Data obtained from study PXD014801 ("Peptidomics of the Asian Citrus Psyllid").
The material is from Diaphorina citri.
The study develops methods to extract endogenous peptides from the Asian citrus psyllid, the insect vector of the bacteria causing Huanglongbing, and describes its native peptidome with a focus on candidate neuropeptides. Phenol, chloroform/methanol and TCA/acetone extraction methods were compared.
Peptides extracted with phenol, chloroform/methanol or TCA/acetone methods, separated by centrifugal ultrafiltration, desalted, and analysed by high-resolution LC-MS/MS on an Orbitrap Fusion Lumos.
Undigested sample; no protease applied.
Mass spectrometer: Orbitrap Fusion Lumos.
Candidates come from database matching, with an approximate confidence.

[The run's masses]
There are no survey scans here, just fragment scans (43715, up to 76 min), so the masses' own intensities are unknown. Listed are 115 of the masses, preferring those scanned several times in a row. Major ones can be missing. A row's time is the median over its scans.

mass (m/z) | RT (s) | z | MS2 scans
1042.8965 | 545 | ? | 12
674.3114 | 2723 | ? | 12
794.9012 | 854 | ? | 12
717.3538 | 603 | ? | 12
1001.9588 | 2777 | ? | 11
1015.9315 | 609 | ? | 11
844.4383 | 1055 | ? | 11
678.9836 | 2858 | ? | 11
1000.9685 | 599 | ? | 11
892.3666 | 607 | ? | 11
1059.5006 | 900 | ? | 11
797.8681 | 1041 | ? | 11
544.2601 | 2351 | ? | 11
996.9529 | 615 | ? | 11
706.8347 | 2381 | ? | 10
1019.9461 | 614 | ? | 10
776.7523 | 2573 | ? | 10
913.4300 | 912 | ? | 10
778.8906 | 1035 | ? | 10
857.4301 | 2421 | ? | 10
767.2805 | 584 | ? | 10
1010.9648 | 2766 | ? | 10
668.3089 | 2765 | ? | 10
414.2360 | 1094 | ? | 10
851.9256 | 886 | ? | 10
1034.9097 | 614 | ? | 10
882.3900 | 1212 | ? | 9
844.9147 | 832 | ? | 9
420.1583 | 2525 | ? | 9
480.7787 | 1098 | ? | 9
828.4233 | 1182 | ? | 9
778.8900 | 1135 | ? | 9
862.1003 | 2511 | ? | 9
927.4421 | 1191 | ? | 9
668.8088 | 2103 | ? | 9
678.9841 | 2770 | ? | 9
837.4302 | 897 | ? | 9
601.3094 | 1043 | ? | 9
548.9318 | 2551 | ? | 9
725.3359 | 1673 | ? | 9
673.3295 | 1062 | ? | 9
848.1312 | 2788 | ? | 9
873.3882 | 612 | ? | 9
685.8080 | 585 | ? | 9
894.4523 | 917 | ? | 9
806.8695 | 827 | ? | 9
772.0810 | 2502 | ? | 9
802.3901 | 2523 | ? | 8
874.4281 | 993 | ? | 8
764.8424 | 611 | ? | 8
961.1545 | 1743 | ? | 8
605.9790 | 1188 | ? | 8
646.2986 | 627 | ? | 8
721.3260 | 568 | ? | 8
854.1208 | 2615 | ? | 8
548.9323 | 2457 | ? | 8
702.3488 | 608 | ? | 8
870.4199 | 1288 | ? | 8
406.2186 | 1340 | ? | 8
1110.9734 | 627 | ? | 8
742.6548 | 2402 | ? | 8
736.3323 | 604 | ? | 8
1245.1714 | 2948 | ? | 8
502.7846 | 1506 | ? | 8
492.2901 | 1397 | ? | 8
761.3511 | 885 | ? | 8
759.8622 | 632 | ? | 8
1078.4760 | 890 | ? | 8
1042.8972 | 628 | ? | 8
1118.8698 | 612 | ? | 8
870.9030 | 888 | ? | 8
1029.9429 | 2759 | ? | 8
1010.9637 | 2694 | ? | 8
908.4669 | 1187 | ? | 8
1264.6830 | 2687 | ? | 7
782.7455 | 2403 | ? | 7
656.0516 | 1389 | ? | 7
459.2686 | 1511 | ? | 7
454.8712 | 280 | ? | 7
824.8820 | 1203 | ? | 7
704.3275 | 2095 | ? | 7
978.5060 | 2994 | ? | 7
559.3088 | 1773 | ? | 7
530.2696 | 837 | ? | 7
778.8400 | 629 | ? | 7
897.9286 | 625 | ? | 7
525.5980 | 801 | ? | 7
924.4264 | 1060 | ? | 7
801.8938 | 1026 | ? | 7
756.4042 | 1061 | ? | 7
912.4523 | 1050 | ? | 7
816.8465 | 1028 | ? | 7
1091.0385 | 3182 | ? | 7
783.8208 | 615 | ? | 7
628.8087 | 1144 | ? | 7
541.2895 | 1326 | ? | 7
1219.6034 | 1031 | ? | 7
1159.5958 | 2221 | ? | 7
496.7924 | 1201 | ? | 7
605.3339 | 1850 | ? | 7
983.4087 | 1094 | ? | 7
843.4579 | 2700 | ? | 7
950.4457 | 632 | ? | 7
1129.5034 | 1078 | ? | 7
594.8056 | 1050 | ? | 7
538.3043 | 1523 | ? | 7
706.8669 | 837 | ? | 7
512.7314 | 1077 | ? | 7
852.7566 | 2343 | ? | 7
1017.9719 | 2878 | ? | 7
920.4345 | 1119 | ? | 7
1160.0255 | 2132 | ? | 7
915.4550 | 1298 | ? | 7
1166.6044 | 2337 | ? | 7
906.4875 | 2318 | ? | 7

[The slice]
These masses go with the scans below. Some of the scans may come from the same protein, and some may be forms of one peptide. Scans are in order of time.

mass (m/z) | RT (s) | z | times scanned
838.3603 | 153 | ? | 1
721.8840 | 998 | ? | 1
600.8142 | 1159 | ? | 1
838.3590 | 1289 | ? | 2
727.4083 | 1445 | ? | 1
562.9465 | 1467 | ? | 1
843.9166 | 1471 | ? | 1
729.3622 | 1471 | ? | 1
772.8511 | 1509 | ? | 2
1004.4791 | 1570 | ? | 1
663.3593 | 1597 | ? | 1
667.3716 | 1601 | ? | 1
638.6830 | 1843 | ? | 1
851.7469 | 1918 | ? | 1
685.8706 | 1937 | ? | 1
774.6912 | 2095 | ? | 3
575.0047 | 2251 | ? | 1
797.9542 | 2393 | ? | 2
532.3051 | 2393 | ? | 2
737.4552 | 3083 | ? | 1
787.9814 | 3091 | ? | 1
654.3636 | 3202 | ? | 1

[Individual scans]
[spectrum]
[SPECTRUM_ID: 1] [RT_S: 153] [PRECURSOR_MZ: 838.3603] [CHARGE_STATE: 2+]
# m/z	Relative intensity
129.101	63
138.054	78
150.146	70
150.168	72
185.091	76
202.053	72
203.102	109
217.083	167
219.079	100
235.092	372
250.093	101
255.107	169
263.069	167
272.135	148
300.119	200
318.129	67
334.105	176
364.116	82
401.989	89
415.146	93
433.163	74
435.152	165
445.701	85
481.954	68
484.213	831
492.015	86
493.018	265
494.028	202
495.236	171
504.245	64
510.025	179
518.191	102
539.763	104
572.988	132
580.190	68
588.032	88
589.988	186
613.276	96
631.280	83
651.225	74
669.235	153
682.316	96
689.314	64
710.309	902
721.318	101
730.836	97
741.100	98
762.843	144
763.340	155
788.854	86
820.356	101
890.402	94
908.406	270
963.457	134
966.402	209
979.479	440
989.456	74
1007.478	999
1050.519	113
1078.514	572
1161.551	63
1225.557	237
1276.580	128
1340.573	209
Likeliest peptide: DRPDPEPTVAM[+15.9949]DTTD
Posterior probability: 99%
Peak assignments:
b9	1007.478
b6	710.309
b4	484.213
b10	1078.514
a9	979.479
y2	235.092
b8	908.406
b11	1225.557
b12	1340.573
y9	966.402
int AM[+15.9949]D	334.105
b9-H2O²⁺	495.236
b2-NH3	255.107
y2-H2O	217.083
int M[+15.9949]D	263.069
int AM[+15.9949]DT	435.152
b14-NH3²⁺	763.340
y6	669.235
b2	272.135
b14-H2O²⁺	762.843
b12-CH4SO	1276.580
a10	1050.519
int TT	203.102
b10²⁺	539.763
b13²⁺	721.318
int AM[+15.9949]	219.079
b11²⁺	613.276
a6	682.316
b8-H2O	890.402
b8-H2O²⁺	445.701
int M[+15.9949]DT	364.116
int TT-H2O	185.091
y6-H2O	651.225
y4-H2O	433.163
b9-H2O	989.456
y5-H2O	580.190
y3-H2O	318.129
b9²⁺	504.245
b11-CH4SO	1161.551

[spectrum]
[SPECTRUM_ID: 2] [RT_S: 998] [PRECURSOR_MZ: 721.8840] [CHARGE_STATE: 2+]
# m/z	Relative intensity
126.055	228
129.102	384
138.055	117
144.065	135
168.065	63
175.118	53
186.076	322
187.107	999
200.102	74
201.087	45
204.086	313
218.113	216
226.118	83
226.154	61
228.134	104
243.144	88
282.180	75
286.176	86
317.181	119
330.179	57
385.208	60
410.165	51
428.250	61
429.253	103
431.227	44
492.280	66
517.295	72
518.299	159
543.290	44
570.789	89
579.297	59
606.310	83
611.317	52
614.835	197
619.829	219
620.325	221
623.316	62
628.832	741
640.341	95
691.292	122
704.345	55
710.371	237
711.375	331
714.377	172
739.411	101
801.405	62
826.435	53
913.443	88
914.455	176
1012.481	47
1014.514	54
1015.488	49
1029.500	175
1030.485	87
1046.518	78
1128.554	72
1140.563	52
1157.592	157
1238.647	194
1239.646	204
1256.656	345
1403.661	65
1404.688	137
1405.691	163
Likeliest peptide: KNSTSPVSNNKVPA
Posterior probability: 99%
Peak assignments:
y2	187.107
b12²⁺	628.832
b12	1256.656
y7-H2O	711.375
b12-NH3²⁺	620.325
b12-H2O²⁺	619.829
b12-NH3	1239.646
b12-H2O	1238.647
b10	1029.500
b7	714.377
b11	1157.592
int PVSNNK	640.341
b11-NH3²⁺	570.789
b2	243.144
y3	286.176
b2-NH3	226.118
b8	801.405
int TSPV	385.208
b11²⁺	579.297
b3	330.179
b11-NH3	1140.563
b10-NH3	1012.481
b4	431.227

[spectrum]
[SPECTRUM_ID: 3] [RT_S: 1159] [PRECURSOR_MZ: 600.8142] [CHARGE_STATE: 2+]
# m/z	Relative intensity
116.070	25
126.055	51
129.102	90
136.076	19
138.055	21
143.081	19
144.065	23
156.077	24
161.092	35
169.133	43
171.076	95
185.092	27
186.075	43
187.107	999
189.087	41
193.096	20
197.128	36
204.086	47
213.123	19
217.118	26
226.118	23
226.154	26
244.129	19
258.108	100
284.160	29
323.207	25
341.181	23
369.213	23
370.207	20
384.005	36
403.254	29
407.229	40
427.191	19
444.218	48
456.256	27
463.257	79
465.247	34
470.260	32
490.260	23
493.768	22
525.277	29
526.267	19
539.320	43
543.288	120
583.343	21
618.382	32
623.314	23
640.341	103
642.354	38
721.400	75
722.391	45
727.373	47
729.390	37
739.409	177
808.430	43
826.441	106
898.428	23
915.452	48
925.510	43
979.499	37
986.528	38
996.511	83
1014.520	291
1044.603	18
Against scan 2, the neutral mass is about 242.14 Da lighter. Recurring here: that scan's y2. Moved by the same mass: that scan's b4 to 189.087 (b2 here), b11 to 915.452 (b9 here), b12 to 1014.520 (b10 here).
Likeliest peptide: STSPVSNNKVPA
Posterior probability: 99%
Peak assignments:
y2	187.107
b10	1014.520
int PVSNNK	640.341
b3-H2O	258.108
b2-H2O	171.076
b10-H2O	996.511
y9²⁺	463.257
b9	915.452
int SNNK	444.218
y9	925.510
int PV-CO	169.133
b2	189.087
y6	642.354
a10	986.528
y7	729.390
int PV	197.128
a2	161.092
int SPV	284.160
int SP	185.092
int NNKV	456.256
b9-NH3	898.428

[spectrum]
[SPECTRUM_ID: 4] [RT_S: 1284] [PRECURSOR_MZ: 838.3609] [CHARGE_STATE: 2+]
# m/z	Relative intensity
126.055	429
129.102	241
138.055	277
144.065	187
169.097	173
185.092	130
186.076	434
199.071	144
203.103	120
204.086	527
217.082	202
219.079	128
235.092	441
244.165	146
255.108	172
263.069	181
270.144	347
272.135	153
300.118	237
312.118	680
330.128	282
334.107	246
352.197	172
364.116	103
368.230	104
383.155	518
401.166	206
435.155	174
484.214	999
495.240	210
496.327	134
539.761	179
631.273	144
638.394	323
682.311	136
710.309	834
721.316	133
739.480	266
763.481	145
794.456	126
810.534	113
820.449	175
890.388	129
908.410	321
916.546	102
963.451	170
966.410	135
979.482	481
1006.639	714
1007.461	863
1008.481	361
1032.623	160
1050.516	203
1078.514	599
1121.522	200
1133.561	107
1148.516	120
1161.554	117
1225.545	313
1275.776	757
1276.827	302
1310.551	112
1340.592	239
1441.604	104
The same precursor as scan 1, but 19 min later. The peaks in common include scan 1's b6, b8, b10, b10²⁺, b11, b13²⁺, y2 and y9.
Likeliest peptide: DRPDPEPTVAM[+15.9949]DTTD
Posterior probability: 99%
Peak assignments:
b4	484.214
b6	710.309
b10	1078.514
y2	235.092
b8	908.410
b11	1225.545
int AM[+15.9949]D	334.107
y13-CH4SO	1340.592
b9-H2O²⁺	495.240
a10	1050.516
y2-H2O	217.082
b10²⁺	539.761
int AM[+15.9949]DT	435.155
b2-NH3	255.108
b2	272.135
int PTVAM[+15.9949]D	631.273
a6	682.311
y9	966.410
b13²⁺	721.316
b11-CH4SO	1161.554
int M[+15.9949]DT	364.116

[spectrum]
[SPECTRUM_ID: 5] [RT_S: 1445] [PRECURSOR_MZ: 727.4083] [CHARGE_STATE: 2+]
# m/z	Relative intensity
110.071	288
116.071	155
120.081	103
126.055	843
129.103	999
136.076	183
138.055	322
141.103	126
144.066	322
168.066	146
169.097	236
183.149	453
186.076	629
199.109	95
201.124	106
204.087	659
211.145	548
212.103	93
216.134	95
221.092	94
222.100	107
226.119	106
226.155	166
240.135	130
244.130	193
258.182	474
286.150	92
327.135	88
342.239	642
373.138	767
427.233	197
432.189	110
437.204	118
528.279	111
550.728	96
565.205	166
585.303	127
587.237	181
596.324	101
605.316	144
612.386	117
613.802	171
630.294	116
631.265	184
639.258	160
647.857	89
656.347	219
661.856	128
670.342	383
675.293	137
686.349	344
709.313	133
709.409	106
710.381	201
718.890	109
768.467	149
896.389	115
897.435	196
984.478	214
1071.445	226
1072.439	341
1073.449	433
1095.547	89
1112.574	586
Likeliest peptide: KAAGQETPNSKPIL
Posterior probability: 99%
Peak assignments:
y3	342.239
b11	1112.574
b7	686.349
b10	984.478
b9	897.435
y7	768.467
b12²⁺	605.316
b13²⁺	661.856
b6	585.303
prec-NH3²⁺	718.890
b11-NH3	1095.547

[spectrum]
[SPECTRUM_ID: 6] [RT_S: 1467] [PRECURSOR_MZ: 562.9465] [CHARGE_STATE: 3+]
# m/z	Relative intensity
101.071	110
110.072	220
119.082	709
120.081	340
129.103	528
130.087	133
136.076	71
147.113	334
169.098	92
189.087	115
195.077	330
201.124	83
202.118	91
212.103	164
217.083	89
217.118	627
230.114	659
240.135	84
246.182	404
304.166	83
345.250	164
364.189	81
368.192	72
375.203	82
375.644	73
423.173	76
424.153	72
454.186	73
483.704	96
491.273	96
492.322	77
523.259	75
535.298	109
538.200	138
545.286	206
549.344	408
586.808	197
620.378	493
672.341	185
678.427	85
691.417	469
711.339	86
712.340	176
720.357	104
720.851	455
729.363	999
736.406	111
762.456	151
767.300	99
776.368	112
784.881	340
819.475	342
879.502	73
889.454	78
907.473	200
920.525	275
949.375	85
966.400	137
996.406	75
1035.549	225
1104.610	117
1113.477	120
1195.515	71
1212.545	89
Likeliest peptide: TQNGNHDTGAAAGFVVK
Posterior probability: 99%
Peak assignments:
y15²⁺	729.363
b2	230.114
y1-H2O	129.103
y6	620.378
y7	691.417
y15-NH3²⁺	720.851
y5	549.344
y2	246.182
y9	819.475
immonium F	120.081
y16-NH3²⁺	784.881
y1	147.113
y10	920.525
y11	1035.549
immonium H	110.072
y12²⁺	586.808
y14²⁺	672.341
y3	345.250
b2-H2O	212.103
y8	762.456
y1-NH3	130.087
int DT-CO	189.087
immonium Q	101.071
y15-H2O²⁺	720.357
b7	767.300
a2	202.118
int DT	217.083
int GFV	304.166
int AGFV	375.203
y4	492.322
int NGNH	423.173
b10	996.406
b9-H2O²⁺	454.186
b7-NH3²⁺	375.644
b13	1195.515

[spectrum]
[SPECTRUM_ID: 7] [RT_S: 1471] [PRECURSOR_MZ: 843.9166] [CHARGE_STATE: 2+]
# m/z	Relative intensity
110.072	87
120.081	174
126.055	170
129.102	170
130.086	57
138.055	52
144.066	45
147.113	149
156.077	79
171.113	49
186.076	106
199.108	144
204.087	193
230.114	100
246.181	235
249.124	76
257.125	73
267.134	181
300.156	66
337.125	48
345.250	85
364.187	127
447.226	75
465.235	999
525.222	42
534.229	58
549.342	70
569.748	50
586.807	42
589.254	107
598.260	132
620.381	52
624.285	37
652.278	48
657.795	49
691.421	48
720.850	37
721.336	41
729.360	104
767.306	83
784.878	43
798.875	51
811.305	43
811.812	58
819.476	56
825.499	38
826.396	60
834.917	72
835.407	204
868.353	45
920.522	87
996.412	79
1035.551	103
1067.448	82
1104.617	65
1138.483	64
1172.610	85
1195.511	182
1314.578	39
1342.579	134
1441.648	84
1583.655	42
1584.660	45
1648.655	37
Same neutral mass as scan 6, at another charge and at about the same time. The peaks in common include that scan's y5, y6, y7, y9, y10, y11, y12²⁺ and y15²⁺.
Likeliest peptide: TQNGNHDTGAAAGFVVK
Posterior probability: 99%
Peak assignments:
y2	246.181
prec-NH3²⁺	835.407
b13	1195.511
immonium F	120.081
y1-H2O	129.102
y1	147.113
b14	1342.579
b13²⁺	598.260
b13-H2O²⁺	589.254
y15²⁺	729.360
y11	1035.551
b2	230.114
y10	920.522
immonium H	110.072
y12	1172.610
y3	345.250
b15	1441.648
b7	767.306
b11	1067.448
b10	996.412
prec-H2O²⁺	834.917
y5	549.342
b12	1138.483
b11²⁺	534.229
y1-NH3	130.086
y9	819.476
y6	620.381
b12²⁺	569.748
y7	691.421
b6	652.278
b8	868.353
y16-NH3²⁺	784.878
b11-H2O²⁺	525.222
y12²⁺	586.807
b15²⁺	721.336
a14	1314.578
y15-NH3²⁺	720.850
a6	624.285

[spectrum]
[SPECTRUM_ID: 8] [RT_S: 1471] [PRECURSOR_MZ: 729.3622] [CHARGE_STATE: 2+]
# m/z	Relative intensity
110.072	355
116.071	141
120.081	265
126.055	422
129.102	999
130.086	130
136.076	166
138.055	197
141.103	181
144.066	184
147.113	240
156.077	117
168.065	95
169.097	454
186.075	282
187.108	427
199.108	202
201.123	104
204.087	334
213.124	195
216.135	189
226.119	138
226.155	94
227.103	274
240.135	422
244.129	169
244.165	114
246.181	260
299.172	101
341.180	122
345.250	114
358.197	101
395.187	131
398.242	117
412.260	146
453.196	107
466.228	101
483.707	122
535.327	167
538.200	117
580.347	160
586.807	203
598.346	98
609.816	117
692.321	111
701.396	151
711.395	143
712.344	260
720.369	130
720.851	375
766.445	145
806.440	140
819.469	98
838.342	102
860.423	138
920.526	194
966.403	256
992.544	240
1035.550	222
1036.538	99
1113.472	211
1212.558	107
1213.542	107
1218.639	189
Compared with scan 6, this peptide measures about 229.11 Da lighter. The peaks in common include that scan's y1, y2, y3, y9, y10, y11 and y12²⁺. Moved by the same mass: scan 6's b7 to 538.200 (b5 here), b13 to 966.403 (b11 here).
Likeliest peptide: NGNHDTGAAAGFVVK
Posterior probability: 99%
Peak assignments:
y1-H2O	129.102
prec-NH3²⁺	720.851
immonium H	110.072
immonium F	120.081
y2	246.181
b11	966.403
y1	147.113
y11	1035.550
b12	1113.472
y12²⁺	586.807
y10	920.526
y1-NH3	130.086
b11²⁺	483.707
b5	538.200
y3	345.250
b9	838.342
y9	819.469

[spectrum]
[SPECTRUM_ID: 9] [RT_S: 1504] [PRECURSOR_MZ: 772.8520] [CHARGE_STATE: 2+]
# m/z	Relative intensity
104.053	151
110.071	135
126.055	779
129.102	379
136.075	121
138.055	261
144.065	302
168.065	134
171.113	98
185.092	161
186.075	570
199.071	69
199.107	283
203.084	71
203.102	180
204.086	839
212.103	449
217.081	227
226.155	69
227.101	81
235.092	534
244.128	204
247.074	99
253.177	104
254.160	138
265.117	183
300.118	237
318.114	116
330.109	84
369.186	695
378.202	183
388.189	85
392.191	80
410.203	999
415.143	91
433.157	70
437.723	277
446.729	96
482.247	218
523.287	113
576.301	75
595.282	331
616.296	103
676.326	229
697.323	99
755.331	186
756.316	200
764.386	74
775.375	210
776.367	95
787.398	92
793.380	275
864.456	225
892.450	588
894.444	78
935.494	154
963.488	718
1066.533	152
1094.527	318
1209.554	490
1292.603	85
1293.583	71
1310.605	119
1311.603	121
Against scan 1, this peptide measures about 131.02 Da lighter. Recurring here: scan 1's y2. Shifted by that mass: that scan's b11 to 1094.527 (b10 here), b12 to 1209.554 (b11 here).
Likeliest peptide: RPDPEPTVAMDTTD
Posterior probability: 99%
Peak assignments:
b9	963.488
b3	369.186
b8	892.450
y2	235.092
b11	1209.554
b5	595.282
b10	1094.527
b8-H2O²⁺	437.723
b7	793.380
y2-H2O	217.081
a8	864.456
b9²⁺	482.247
b7-H2O	775.375
a9	935.494
a10	1066.533
immonium M	104.053
b2	254.160
b12 M+1	1311.603
b12	1310.605
int AMD	318.114
b13-H2O²⁺	697.323
b8²⁺	446.729
b7-H2O²⁺	388.189
b12-NH3	1293.583
y4-H2O	433.157

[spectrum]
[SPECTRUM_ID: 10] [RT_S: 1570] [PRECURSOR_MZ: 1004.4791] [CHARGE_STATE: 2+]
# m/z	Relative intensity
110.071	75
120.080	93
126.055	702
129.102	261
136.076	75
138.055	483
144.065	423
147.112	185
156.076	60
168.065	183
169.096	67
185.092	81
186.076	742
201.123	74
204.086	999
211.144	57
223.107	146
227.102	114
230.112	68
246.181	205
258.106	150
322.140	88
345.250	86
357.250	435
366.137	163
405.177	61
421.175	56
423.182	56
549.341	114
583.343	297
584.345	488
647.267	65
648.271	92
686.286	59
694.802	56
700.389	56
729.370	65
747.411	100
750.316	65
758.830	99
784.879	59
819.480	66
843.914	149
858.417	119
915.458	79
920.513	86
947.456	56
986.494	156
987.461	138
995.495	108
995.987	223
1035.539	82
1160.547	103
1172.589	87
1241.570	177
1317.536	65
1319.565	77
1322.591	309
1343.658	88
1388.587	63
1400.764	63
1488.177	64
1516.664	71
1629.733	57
Relative to scan 7, this peptide measures about 321.12 Da heavier. Recurring here: scan 7's y2, y3, y5, y9, y10, y11, y12 and y15²⁺. Shifted by that mass, divided by the ion's charge: scan 7's b10 to 1317.536 (b13 here), b11 to 1388.587 (b14 here), b11²⁺ to 694.802 (b14²⁺ here), b13 to 1516.664 (b16 here), b13²⁺ to 758.830 (b16²⁺ here).
Likeliest peptide: SYATQNGNHDTGAAAGFVVK
Posterior probability: 99%
Peak assignments:
y1-H2O	129.102
y2	246.181
y1	147.112
y17²⁺	843.914
a2	223.107
y5	549.341
b16²⁺	758.830
immonium F	120.080
b6-NH3	648.271
b3	322.140
y14	1343.658
y12	1172.589
y3	345.250
y10	920.513
y11	1035.539
immonium H	110.071
immonium Y	136.076
b16	1516.664
int TGA	230.112
y9	819.480
b13	1317.536
y15²⁺	729.370
b16-NH3²⁺	750.316
b6-H2O	647.267
b14	1388.587
b4-H2O	405.177
b14-NH3²⁺	686.286
y16-NH3²⁺	784.879
b4	423.182
b14²⁺	694.802

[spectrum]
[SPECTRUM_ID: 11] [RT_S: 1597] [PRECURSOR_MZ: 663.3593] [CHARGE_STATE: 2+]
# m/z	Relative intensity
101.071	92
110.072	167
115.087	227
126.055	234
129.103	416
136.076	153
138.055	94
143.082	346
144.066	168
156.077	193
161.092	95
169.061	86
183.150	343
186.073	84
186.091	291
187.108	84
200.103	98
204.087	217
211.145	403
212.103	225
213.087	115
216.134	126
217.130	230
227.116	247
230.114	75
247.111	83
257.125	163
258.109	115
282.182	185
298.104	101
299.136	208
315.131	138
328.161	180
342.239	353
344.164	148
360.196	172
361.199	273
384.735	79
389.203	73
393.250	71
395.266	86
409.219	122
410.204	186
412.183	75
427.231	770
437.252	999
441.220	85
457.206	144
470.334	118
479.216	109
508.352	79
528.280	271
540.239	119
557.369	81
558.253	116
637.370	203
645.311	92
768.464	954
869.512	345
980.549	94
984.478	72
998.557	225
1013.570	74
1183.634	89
Relative to scan 5, this peptide measures about 128.10 Da lighter. Shared peaks include scan 5's y3 and y7. Shifted by that mass: that scan's b6 to 457.206 (b5 here), b7 to 558.253 (b6 here), b11 to 984.478 (b10 here).
Likeliest peptide: AAGQETPNSKPIL
Posterior probability: 99%
Peak assignments:
y7	768.464
int PNSK	427.231
y3	342.239
b2	143.082
y8	869.512
a2	115.087
y9	998.557
int PNS	299.136
int PNSKPI	637.370
b4	328.161
int AGQ	257.125
b5	457.206
int GQE	315.131
b6-H2O	540.239
y4	470.334
b6	558.253
b3	200.103
y9-H2O	980.549
immonium Q	101.071
y11	1183.634
y5	557.369
y7²⁺	384.735
b10	984.478

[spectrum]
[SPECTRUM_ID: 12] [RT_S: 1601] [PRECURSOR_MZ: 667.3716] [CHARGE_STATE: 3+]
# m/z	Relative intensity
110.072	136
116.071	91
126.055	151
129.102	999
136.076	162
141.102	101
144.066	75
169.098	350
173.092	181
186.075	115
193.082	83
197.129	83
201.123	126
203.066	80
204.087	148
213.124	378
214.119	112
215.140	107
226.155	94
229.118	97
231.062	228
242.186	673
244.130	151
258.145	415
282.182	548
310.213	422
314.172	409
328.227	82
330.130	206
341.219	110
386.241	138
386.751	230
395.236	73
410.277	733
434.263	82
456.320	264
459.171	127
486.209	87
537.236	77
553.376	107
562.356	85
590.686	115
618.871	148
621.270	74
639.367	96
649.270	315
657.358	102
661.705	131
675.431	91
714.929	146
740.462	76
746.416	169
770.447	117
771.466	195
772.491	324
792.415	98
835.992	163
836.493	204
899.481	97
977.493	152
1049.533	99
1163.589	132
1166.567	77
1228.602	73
Likeliest peptide: DDVELAKKEAEPLKKISS
Posterior probability: 99%
Peak assignments:
y7	772.491
y7²⁺	386.751
b2	231.062
b3	330.130
y15²⁺ M+1	836.493
y14²⁺	771.466
y15²⁺	835.992
y13²⁺	714.929
prec-NH3³⁺	661.705
b4	459.171
y16³⁺	590.686
b8	899.481
y6	675.431
y5	562.356
y2	193.082
y4	434.263
a2	203.066
b11	1228.602

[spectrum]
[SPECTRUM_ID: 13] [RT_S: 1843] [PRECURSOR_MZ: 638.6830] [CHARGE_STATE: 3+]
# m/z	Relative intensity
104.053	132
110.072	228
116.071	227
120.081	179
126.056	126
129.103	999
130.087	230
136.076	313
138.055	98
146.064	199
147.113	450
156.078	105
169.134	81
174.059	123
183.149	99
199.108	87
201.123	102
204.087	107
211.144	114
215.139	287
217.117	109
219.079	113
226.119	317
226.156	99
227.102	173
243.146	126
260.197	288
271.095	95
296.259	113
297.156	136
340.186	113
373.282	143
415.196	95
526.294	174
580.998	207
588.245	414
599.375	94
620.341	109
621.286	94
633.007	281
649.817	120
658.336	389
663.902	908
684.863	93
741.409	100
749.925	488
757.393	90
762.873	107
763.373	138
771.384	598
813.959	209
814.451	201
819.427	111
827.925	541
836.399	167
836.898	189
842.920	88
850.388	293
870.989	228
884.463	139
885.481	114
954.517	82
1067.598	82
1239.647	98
Likeliest peptide: [+42.0106]-MNKGDKRVVMNPELLK
Posterior probability: 99%
Peak assignments:
y1-H2O	129.103
y11²⁺	663.902
b13²⁺	771.384
b14²⁺	827.925
y13²⁺	749.925
y1	147.113
b5	588.245
b11²⁺	658.336
y2	260.197
prec-NH3³⁺	633.007
y1-NH3	130.087
y15²⁺	870.989
y15³⁺	580.998
a1	146.064
int PE	227.102
y3	373.282
b15²⁺	884.463
b13-NH3²⁺ M+1	763.373
immonium M	104.053
int NK	243.146
b1	174.059
b11-NH3²⁺	649.817
int PEL	340.186
b13-NH3²⁺	762.873
y13-NH3²⁺	741.409
int NKGD	415.196
y5	599.375
int PE-CO	199.108

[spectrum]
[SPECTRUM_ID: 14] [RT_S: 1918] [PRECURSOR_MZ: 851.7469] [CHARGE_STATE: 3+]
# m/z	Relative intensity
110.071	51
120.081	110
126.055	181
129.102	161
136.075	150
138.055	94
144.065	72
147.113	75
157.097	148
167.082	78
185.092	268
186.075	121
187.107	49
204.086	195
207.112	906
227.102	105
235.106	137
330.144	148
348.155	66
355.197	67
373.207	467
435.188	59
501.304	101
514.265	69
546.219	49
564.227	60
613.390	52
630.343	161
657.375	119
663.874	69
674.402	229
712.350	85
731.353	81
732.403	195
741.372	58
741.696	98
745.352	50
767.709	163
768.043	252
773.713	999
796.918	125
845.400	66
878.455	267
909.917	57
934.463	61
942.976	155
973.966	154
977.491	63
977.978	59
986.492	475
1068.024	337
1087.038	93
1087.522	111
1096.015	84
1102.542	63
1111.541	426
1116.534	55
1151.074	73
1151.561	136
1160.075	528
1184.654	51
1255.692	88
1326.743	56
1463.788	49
Likeliest peptide: SFPSYSEYEHAAGIRLDEKPEK
Posterior probability: 99%
Peak assignments:
y20³⁺	773.713
a2	207.112
y20²⁺	1160.075
y17²⁺	986.492
y3	373.207
y19²⁺	1111.541
y18²⁺	1068.024
int PS	185.092
y15²⁺	878.455
y13²⁺	732.403
y5	630.343
y1-H2O	129.102
y16²⁺	942.976
immonium Y	136.075
int PSY-H2O	330.144
int PS-CO	157.097
b2	235.106
y20-NH3²⁺	1151.561
y14²⁺	796.918
immonium F	120.081
int PE	227.102
y4	501.304
y11	1255.692
int PS-H2O	167.082
y1	147.113
y20-H2O²⁺	1151.074
int RLDE	514.265
y12²⁺	663.874
y3-H2O	355.197
int PSY	348.155
y17-H2O²⁺	977.491
y19-H2O²⁺	1102.542
y16-NH3²⁺	934.463
int PSYSE	564.227
y17-NH3²⁺	977.978
int PSYS	435.188
y12	1326.743
y10	1184.654
immonium H	110.071
y13	1463.788
y3²⁺	187.107

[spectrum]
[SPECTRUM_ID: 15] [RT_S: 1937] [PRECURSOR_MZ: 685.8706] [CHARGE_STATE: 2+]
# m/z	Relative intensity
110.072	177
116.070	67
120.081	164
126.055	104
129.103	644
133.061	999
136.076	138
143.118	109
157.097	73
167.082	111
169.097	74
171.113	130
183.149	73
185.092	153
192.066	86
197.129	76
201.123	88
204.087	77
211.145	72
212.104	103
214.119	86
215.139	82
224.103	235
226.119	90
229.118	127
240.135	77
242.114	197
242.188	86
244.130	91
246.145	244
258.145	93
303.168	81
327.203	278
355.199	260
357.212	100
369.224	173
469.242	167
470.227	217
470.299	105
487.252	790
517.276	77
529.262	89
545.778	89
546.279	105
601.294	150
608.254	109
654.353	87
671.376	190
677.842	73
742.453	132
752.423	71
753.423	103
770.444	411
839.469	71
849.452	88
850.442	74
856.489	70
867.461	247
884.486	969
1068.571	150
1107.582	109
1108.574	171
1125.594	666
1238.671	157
Likeliest peptide: KLDLSNVNPSGLN
Posterior probability: 99%
Peak assignments:
y1	133.061
b8	884.486
y5	487.252
b11	1125.594
b7	770.444
int PSGL	355.199
b8-NH3	867.461
y2	246.145
int PSG-H2O	224.103
y5-NH3	470.227
int PSG	242.114
b6	671.376
b11-NH3	1108.574
y5-H2O	469.242
b12	1238.671
int PS	185.092
b10	1068.571
y6	601.294
a7	742.453
int GL	171.113
y2-NH3	229.118
int PS-H2O	167.082
b11-H2O	1107.582
int GL-CO	143.118
b4	470.299
int NP	212.104
b7-NH3	753.423
b3	357.212
int SGL	258.145
int LS	201.123
b6-NH3	654.353
b2	242.188
int NV	214.119
y3	303.168
int SGL-H2O	240.135
int PS-CO	157.097
a8	856.489

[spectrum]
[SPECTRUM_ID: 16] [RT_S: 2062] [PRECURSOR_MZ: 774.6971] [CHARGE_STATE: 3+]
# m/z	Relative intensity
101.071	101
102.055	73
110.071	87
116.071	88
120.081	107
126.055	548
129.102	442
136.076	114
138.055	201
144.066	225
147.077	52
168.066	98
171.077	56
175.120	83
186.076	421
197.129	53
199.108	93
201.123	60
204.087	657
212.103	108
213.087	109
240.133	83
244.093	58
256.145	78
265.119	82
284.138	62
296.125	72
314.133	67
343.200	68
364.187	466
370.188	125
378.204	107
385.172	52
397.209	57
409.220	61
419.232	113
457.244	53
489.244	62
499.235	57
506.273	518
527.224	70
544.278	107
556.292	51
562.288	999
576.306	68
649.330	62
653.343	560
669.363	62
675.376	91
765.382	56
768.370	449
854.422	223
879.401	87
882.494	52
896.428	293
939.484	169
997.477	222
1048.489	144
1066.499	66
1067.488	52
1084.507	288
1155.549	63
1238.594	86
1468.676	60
Likeliest peptide: GGPWEQKAPDTASTQDFPSFR
Posterior probability: 99%
Peak assignments:
y5	653.343
y4	506.273
y6	768.370
y7	896.428
y9	1084.507
b8	854.422
y8	997.477
b10-H2O	1048.489
b3	212.103
immonium F	120.081
immonium Q	101.071
y7-NH3	879.401
b12	1238.594
y1	175.120
immonium E	102.055
int PDT-H2O	296.125
b5	527.224
int PDT	314.133
b10	1066.499
y10	1155.549
y4-NH3	489.244
y3	409.220
y13	1468.676
a5	499.235
int EQKA	457.244
int APDT	385.172
y9-NH3	1067.488

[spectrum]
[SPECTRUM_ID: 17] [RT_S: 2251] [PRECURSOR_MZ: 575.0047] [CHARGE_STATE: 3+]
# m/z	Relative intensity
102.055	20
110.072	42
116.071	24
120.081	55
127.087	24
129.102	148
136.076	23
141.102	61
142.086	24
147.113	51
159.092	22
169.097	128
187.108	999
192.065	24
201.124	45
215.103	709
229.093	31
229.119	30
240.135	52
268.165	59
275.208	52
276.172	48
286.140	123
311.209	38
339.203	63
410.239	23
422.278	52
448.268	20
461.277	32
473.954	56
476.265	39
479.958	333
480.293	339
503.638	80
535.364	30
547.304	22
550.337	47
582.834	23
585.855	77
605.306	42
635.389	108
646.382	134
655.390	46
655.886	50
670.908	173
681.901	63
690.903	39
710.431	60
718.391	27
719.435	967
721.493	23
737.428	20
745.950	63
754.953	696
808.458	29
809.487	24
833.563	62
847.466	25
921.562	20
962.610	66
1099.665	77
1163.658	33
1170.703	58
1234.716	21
Likeliest peptide: DVAPAVAHEIGKIFKK
Posterior probability: 99%
Peak assignments:
a2	187.108
y13²⁺	719.435
b2	215.103
y14²⁺	754.953
y13³⁺ M+1	480.293
y13³⁺	479.958
y12²⁺	670.908
y1-H2O	129.102
int AP	169.097
b3	286.140
y11²⁺	635.389
y14³⁺	503.638
y9	1099.665
y10²⁺	585.855
y8	962.610
int VAPA	339.203
y14-H2O²⁺	745.950
y7	833.563
int AP-CO	141.102
y13-H2O²⁺	710.431
int VAP	268.165
y10	1170.703
immonium F	120.081
int APA	240.135
y2	275.208
y3	422.278
y1	147.113
int FK	276.172
y9²⁺	550.337
int PAVAHE	605.306
immonium H	110.072
int PAVAH	476.265
y4	535.364
immonium E	102.055

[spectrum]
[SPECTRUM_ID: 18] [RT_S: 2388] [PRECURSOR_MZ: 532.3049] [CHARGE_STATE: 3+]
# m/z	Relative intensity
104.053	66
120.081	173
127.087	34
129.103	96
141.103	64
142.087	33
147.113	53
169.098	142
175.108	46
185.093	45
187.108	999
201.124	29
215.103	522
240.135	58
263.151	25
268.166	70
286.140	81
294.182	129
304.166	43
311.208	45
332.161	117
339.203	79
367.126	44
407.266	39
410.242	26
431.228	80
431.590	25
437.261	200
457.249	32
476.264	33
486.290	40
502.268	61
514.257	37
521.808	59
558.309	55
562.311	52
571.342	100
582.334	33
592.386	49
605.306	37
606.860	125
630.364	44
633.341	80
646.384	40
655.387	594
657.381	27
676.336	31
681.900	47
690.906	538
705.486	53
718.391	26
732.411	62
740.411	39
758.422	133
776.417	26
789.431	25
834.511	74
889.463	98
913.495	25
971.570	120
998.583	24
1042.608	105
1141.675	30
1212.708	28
Relative to scan 17, this peptide measures about 128.10 Da lighter. Recurring here: that scan's b2, b3 and y1. Shifted by that mass, divided by the ion's charge: that scan's y3 to 294.182 (y2 here), y4 to 407.266 (y3 here), y8 to 834.511 (y7 here), y9 to 971.570 (y8 here), y9²⁺ to 486.290 (y8²⁺ here).
Likeliest peptide: DVAPAVAHEIGKIFK
Posterior probability: 99%
Peak assignments:
a2	187.108
y12²⁺	655.387
y13²⁺	690.906
b2	215.103
y12³⁺	437.261
immonium F	120.081
int AP	169.098
y2	294.182
y11²⁺	606.860
y8	971.570
y9	1042.608
y10²⁺	571.342
y1-H2O	129.103
b3	286.140
int VAPA	339.203
y7	834.511
int VAP	268.166
int AP-CO	141.103
b10²⁺	502.268
y9²⁺	521.808
int APA	240.135
y1	147.113
y5	592.386
y13-H2O²⁺	681.900
y12-H2O²⁺	646.384
y8²⁺	486.290
y3	407.266
int PAVAHE	605.306
int PAVAH	476.264
y10	1141.675
y11	1212.708

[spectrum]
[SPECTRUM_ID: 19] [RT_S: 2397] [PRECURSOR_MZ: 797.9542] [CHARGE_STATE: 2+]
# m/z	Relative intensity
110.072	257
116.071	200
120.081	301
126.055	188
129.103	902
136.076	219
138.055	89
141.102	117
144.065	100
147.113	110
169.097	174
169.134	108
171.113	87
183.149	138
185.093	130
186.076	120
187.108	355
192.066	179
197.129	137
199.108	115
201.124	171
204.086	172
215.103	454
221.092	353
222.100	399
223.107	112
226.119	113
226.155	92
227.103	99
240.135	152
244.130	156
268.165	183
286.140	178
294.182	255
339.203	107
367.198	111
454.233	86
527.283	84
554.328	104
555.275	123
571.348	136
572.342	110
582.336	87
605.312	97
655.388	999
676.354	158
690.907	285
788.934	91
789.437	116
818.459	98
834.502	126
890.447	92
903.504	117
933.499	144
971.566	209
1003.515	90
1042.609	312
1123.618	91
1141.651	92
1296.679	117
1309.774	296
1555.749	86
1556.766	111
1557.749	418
The same neutral mass as scan 18, in a different charge state and at about the same time. Recurring here: scan 18's y2, y7, y8, y9, y10, y10²⁺, y12²⁺ and y13²⁺.
Likeliest peptide: DVAPAVAHEIGKIFK
Posterior probability: 99%
Peak assignments:
y12²⁺	655.388
y1-H2O	129.103
b2	215.103
a2	187.108
y9	1042.609
immonium F	120.081
y12	1309.774
y13²⁺	690.907
immonium H	110.072
y2	294.182
y8	971.566
int VAP	268.165
b3	286.140
int AP	169.097
int APA	240.135
y10²⁺	571.348
y7	834.502
int AP-CO	141.102
prec-NH3²⁺	789.437
y1	147.113
int VAPA	339.203
y10	1141.651
b9	890.447
prec-H2O²⁺	788.934
b10	1003.515
int VA	171.113
b5	454.233

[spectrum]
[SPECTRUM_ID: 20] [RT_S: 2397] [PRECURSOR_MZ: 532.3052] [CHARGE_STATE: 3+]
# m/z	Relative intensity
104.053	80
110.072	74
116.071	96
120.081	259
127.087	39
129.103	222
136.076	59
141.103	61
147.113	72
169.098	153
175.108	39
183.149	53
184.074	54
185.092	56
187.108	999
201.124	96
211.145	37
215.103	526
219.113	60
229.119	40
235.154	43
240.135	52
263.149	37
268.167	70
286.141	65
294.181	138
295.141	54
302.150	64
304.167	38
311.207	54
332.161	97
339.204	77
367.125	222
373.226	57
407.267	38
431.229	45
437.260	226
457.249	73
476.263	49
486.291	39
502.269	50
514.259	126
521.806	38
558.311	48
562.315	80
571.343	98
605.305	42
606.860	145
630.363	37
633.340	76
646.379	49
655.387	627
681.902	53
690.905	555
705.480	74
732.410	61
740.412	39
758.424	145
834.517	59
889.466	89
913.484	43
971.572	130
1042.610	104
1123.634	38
Same neutral mass as scan 19, in a different charge state and at about the same time. Recurring here: scan 19's y1, y2, y7, y8, y9, y10²⁺, y12²⁺ and y13²⁺.
Likeliest peptide: DVAPAVAHEIGKIFK
Posterior probability: 99%
Peak assignments:
a2	187.108
y12²⁺	655.387
y13²⁺	690.905
b2	215.103
immonium F	120.081
y12³⁺	437.260
y1-H2O	129.103
int AP	169.098
y11²⁺	606.860
y2	294.181
y8	971.572
y9	1042.610
y10²⁺	571.343
int VAPA	339.204
immonium H	110.072
y1	147.113
int VAP	268.167
b3	286.141
int AP-CO	141.103
y7	834.517
y13-H2O²⁺	681.902
int APA	240.135
b10²⁺	502.269
int PAVAH	476.263
y12-H2O²⁺	646.379
int PAVAHE	605.305
y8²⁺	486.291
y9²⁺	521.806
y3	407.267

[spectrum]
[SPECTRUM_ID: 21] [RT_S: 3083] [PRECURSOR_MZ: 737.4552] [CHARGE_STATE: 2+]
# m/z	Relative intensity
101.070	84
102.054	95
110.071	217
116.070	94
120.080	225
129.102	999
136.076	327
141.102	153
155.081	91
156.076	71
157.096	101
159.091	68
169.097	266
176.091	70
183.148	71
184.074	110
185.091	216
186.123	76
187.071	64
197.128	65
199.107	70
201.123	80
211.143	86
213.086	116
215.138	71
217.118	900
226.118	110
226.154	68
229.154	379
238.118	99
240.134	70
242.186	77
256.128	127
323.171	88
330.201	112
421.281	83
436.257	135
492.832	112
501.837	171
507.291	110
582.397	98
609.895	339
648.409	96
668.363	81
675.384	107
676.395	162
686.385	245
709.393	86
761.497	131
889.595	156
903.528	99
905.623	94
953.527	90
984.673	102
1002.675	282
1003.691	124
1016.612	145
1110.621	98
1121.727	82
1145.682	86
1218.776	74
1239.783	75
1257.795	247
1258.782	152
Likeliest peptide: SPAPPLIGGLIKLPT
Posterior probability: 99%
Peak assignments:
y2	217.118
y12²⁺	609.895
b13	1257.795
b2	185.091
b7	676.395
b11	1016.612
b3	256.128
y3	330.201
a2	157.096
b10	903.528
b3-H2O	238.118
a7	648.409
y1-H2O	102.054
int PPLI	421.281
y11	1121.727
b13-H2O	1239.783
y12	1218.776
y2-H2O	199.107

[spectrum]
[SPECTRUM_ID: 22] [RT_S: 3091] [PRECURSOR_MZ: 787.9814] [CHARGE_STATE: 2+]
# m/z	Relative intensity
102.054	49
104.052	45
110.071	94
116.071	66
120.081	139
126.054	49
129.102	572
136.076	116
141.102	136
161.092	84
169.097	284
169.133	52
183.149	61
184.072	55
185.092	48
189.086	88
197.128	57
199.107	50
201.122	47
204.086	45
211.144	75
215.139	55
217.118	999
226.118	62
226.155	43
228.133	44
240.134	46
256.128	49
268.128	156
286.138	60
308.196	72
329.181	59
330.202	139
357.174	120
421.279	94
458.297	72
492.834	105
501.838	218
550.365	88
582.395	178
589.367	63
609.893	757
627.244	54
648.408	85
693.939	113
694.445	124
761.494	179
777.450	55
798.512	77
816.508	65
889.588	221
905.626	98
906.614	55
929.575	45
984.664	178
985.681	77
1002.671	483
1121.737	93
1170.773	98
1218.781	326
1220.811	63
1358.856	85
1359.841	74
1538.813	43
Relative to scan 21, this peptide measures about 101.05 Da heavier. The peaks in common include that scan's y2, y3, y11, y12 and y12²⁺. Moved by the same mass: scan 21's b2 to 286.138 (b3 here), b3 to 357.174 (b4 here), b7 to 777.450 (b8 here), b13 to 1358.856 (b14 here).
Likeliest peptide: TSPAPPLIGGLIKLPT
Posterior probability: 99%
Peak assignments:
y2	217.118
y12²⁺	609.893
y12	1218.781
b3-H2O	268.128
y3	330.202
y14²⁺ M+1	694.445
b4	357.174
y14²⁺	693.939
int PPLI	421.279
y11	1121.737
b2	189.086
b14	1358.856
a2	161.092
y8	798.512
int PPL	308.196
y4	458.297
int PAPPLI	589.367
b3	286.138
a4	329.181
b8	777.450
y2-H2O	199.107
int SPA	256.128
y1-H2O	102.054
int IGG	228.133

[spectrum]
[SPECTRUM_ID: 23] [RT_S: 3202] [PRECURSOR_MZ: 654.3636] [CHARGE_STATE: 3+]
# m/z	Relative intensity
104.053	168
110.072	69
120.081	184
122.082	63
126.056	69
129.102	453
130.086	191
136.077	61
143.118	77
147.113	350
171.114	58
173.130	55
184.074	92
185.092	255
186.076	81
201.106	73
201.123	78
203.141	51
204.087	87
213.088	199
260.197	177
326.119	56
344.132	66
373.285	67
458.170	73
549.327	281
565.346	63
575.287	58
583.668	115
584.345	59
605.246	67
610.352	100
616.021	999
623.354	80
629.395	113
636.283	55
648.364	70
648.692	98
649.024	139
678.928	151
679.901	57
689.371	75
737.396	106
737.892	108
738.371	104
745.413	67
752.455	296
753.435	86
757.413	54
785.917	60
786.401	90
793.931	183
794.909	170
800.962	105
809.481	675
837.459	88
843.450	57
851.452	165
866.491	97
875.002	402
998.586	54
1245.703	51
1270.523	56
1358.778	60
Likeliest peptide: DPMNFVKRLNEMLLIK
Posterior probability: 99%
Peak assignments:
y15³⁺	616.021
y13²⁺	809.481
y1-H2O	129.102
y14²⁺	875.002
y1	147.113
y12²⁺	752.455
a2	185.092
b2	213.088
y1-NH3	130.086
immonium F	120.081
y2	260.197
b13²⁺	794.909
immonium M	104.053
b14²⁺	851.452
y11²⁺	678.928
prec-NH3³⁺ M+1	649.024
y10²⁺	629.395
y13-NH3²⁺	800.962
b12²⁺	738.371
prec-NH3³⁺	648.692
y14-NH3²⁺	866.491
b13-NH3²⁺	786.401
b4	458.170
prec-H2O³⁺	648.364
b5	605.246
y3	373.285
b3	344.132
y9²⁺	565.346
b13-H2O²⁺	785.917
y7-NH3	843.450
b3-H2O	326.119

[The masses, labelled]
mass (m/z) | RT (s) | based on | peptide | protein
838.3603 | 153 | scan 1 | DRPDPEPTVAM[+15.9949]DTTD | Proteasome subunit alpha type (A0A3Q0IZJ2)
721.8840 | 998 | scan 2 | KNSTSPVSNNKVPA | Transcription factor BTF3 (A0A1S3CXX8)
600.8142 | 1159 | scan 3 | STSPVSNNKVPA | Transcription factor BTF3 (A0A1S3CXX8)
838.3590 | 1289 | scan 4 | DRPDPEPTVAM[+15.9949]DTTD | Proteasome subunit alpha type (A0A3Q0IZJ2)
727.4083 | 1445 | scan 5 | KAAGQETPNSKPIL | Heat shock protein 83 (A0A1S3D9T9)
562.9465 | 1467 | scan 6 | TQNGNHDTGAAAGFVVK | Vigilin-like (A0A3Q0IN41)
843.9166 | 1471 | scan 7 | TQNGNHDTGAAAGFVVK | Vigilin-like (A0A3Q0IN41)
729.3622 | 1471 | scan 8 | NGNHDTGAAAGFVVK | Vigilin-like (A0A3Q0IN41)
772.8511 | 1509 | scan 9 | RPDPEPTVAMDTTD | Proteasome subunit alpha type (A0A3Q0IZJ2)
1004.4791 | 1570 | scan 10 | SYATQNGNHDTGAAAGFVVK | Vigilin-like (A0A3Q0IN41)
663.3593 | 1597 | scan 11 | AAGQETPNSKPIL | Heat shock protein 83 (A0A1S3D9T9)
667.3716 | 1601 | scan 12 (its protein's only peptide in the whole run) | DDVELAKKEAEPLKKISS | Sialin (A0A1S3D6I1) (rests on one peptide)
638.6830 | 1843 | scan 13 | [+42.0106]-MNKGDKRVVMNPELLK | Transcription factor BTF3 (A0A1S3CXX8)
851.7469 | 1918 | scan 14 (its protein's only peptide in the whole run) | SFPSYSEYEHAAGIRLDEKPEK | NADH dehydrogenase [ubiquinone] 1 alpha subcomplex assembly factor 2 (A0A1S3D3I4) (rests on one peptide)
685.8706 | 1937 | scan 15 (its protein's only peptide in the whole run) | KLDLSNVNPSGLN | Neuropeptide CCH1 (A0A2U9PFQ1) (rests on one peptide)
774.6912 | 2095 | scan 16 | GGPWEQKAPDTASTQDFPSFR | Vigilin-like (A0A3Q0IN41)
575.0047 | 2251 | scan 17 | DVAPAVAHEIGKIFKK | Uncharacterized protein LOC103521603 (A0A1S3DN85)
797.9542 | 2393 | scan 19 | DVAPAVAHEIGKIFK | Uncharacterized protein LOC103521603 (A0A1S3DN85)
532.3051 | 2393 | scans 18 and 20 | DVAPAVAHEIGKIFK | Uncharacterized protein LOC103521603 (A0A1S3DN85)
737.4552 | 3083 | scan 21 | SPAPPLIGGLIKLPT | Telomerase-binding protein EST1A (A0A3Q0JDX9)
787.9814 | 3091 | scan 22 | TSPAPPLIGGLIKLPT | Telomerase-binding protein EST1A (A0A3Q0JDX9)
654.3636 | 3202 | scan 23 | DPMNFVKRLNEMLLIK | Heat shock protein 83 (A0A1S3D9T9)

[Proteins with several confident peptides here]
- Scans 1, 4 and 9: 2 peptides of Proteasome subunit alpha type (LOC103512304, A0A3Q0IZJ2). These scans cover residues 263-277 of its 277 residues.
- Scans 2, 3 and 13: 3 peptides of Transcription factor BTF3 (LOC103507363, A0A1S3CXX8). These scans cover residues 1-16 and 176-189 of its 189 residues.
- Scans 5, 11 and 23: 3 peptides of Heat shock protein 83 (LOC103514323, A0A1S3D9T9). These scans cover residues 574-587 and 627-642 of its 642 residues.
- Scans 6, 7, 8, 10 and 16: 4 peptides of Vigilin-like (LOC103524542, A0A3Q0IN41). These scans cover residues 938-978 of its 998 residues.
- Scans 17, 18, 19 and 20: 2 peptides of Uncharacterized protein LOC103521603 (LOC103521603, A0A1S3DN85). These scans cover residues 116-131 of its 131 residues.
- Scans 21 and 22: 2 peptides of Telomerase-binding protein EST1A (LOC103517226, A0A3Q0JDX9). These scans cover residues 105-120 of its 1196 residues.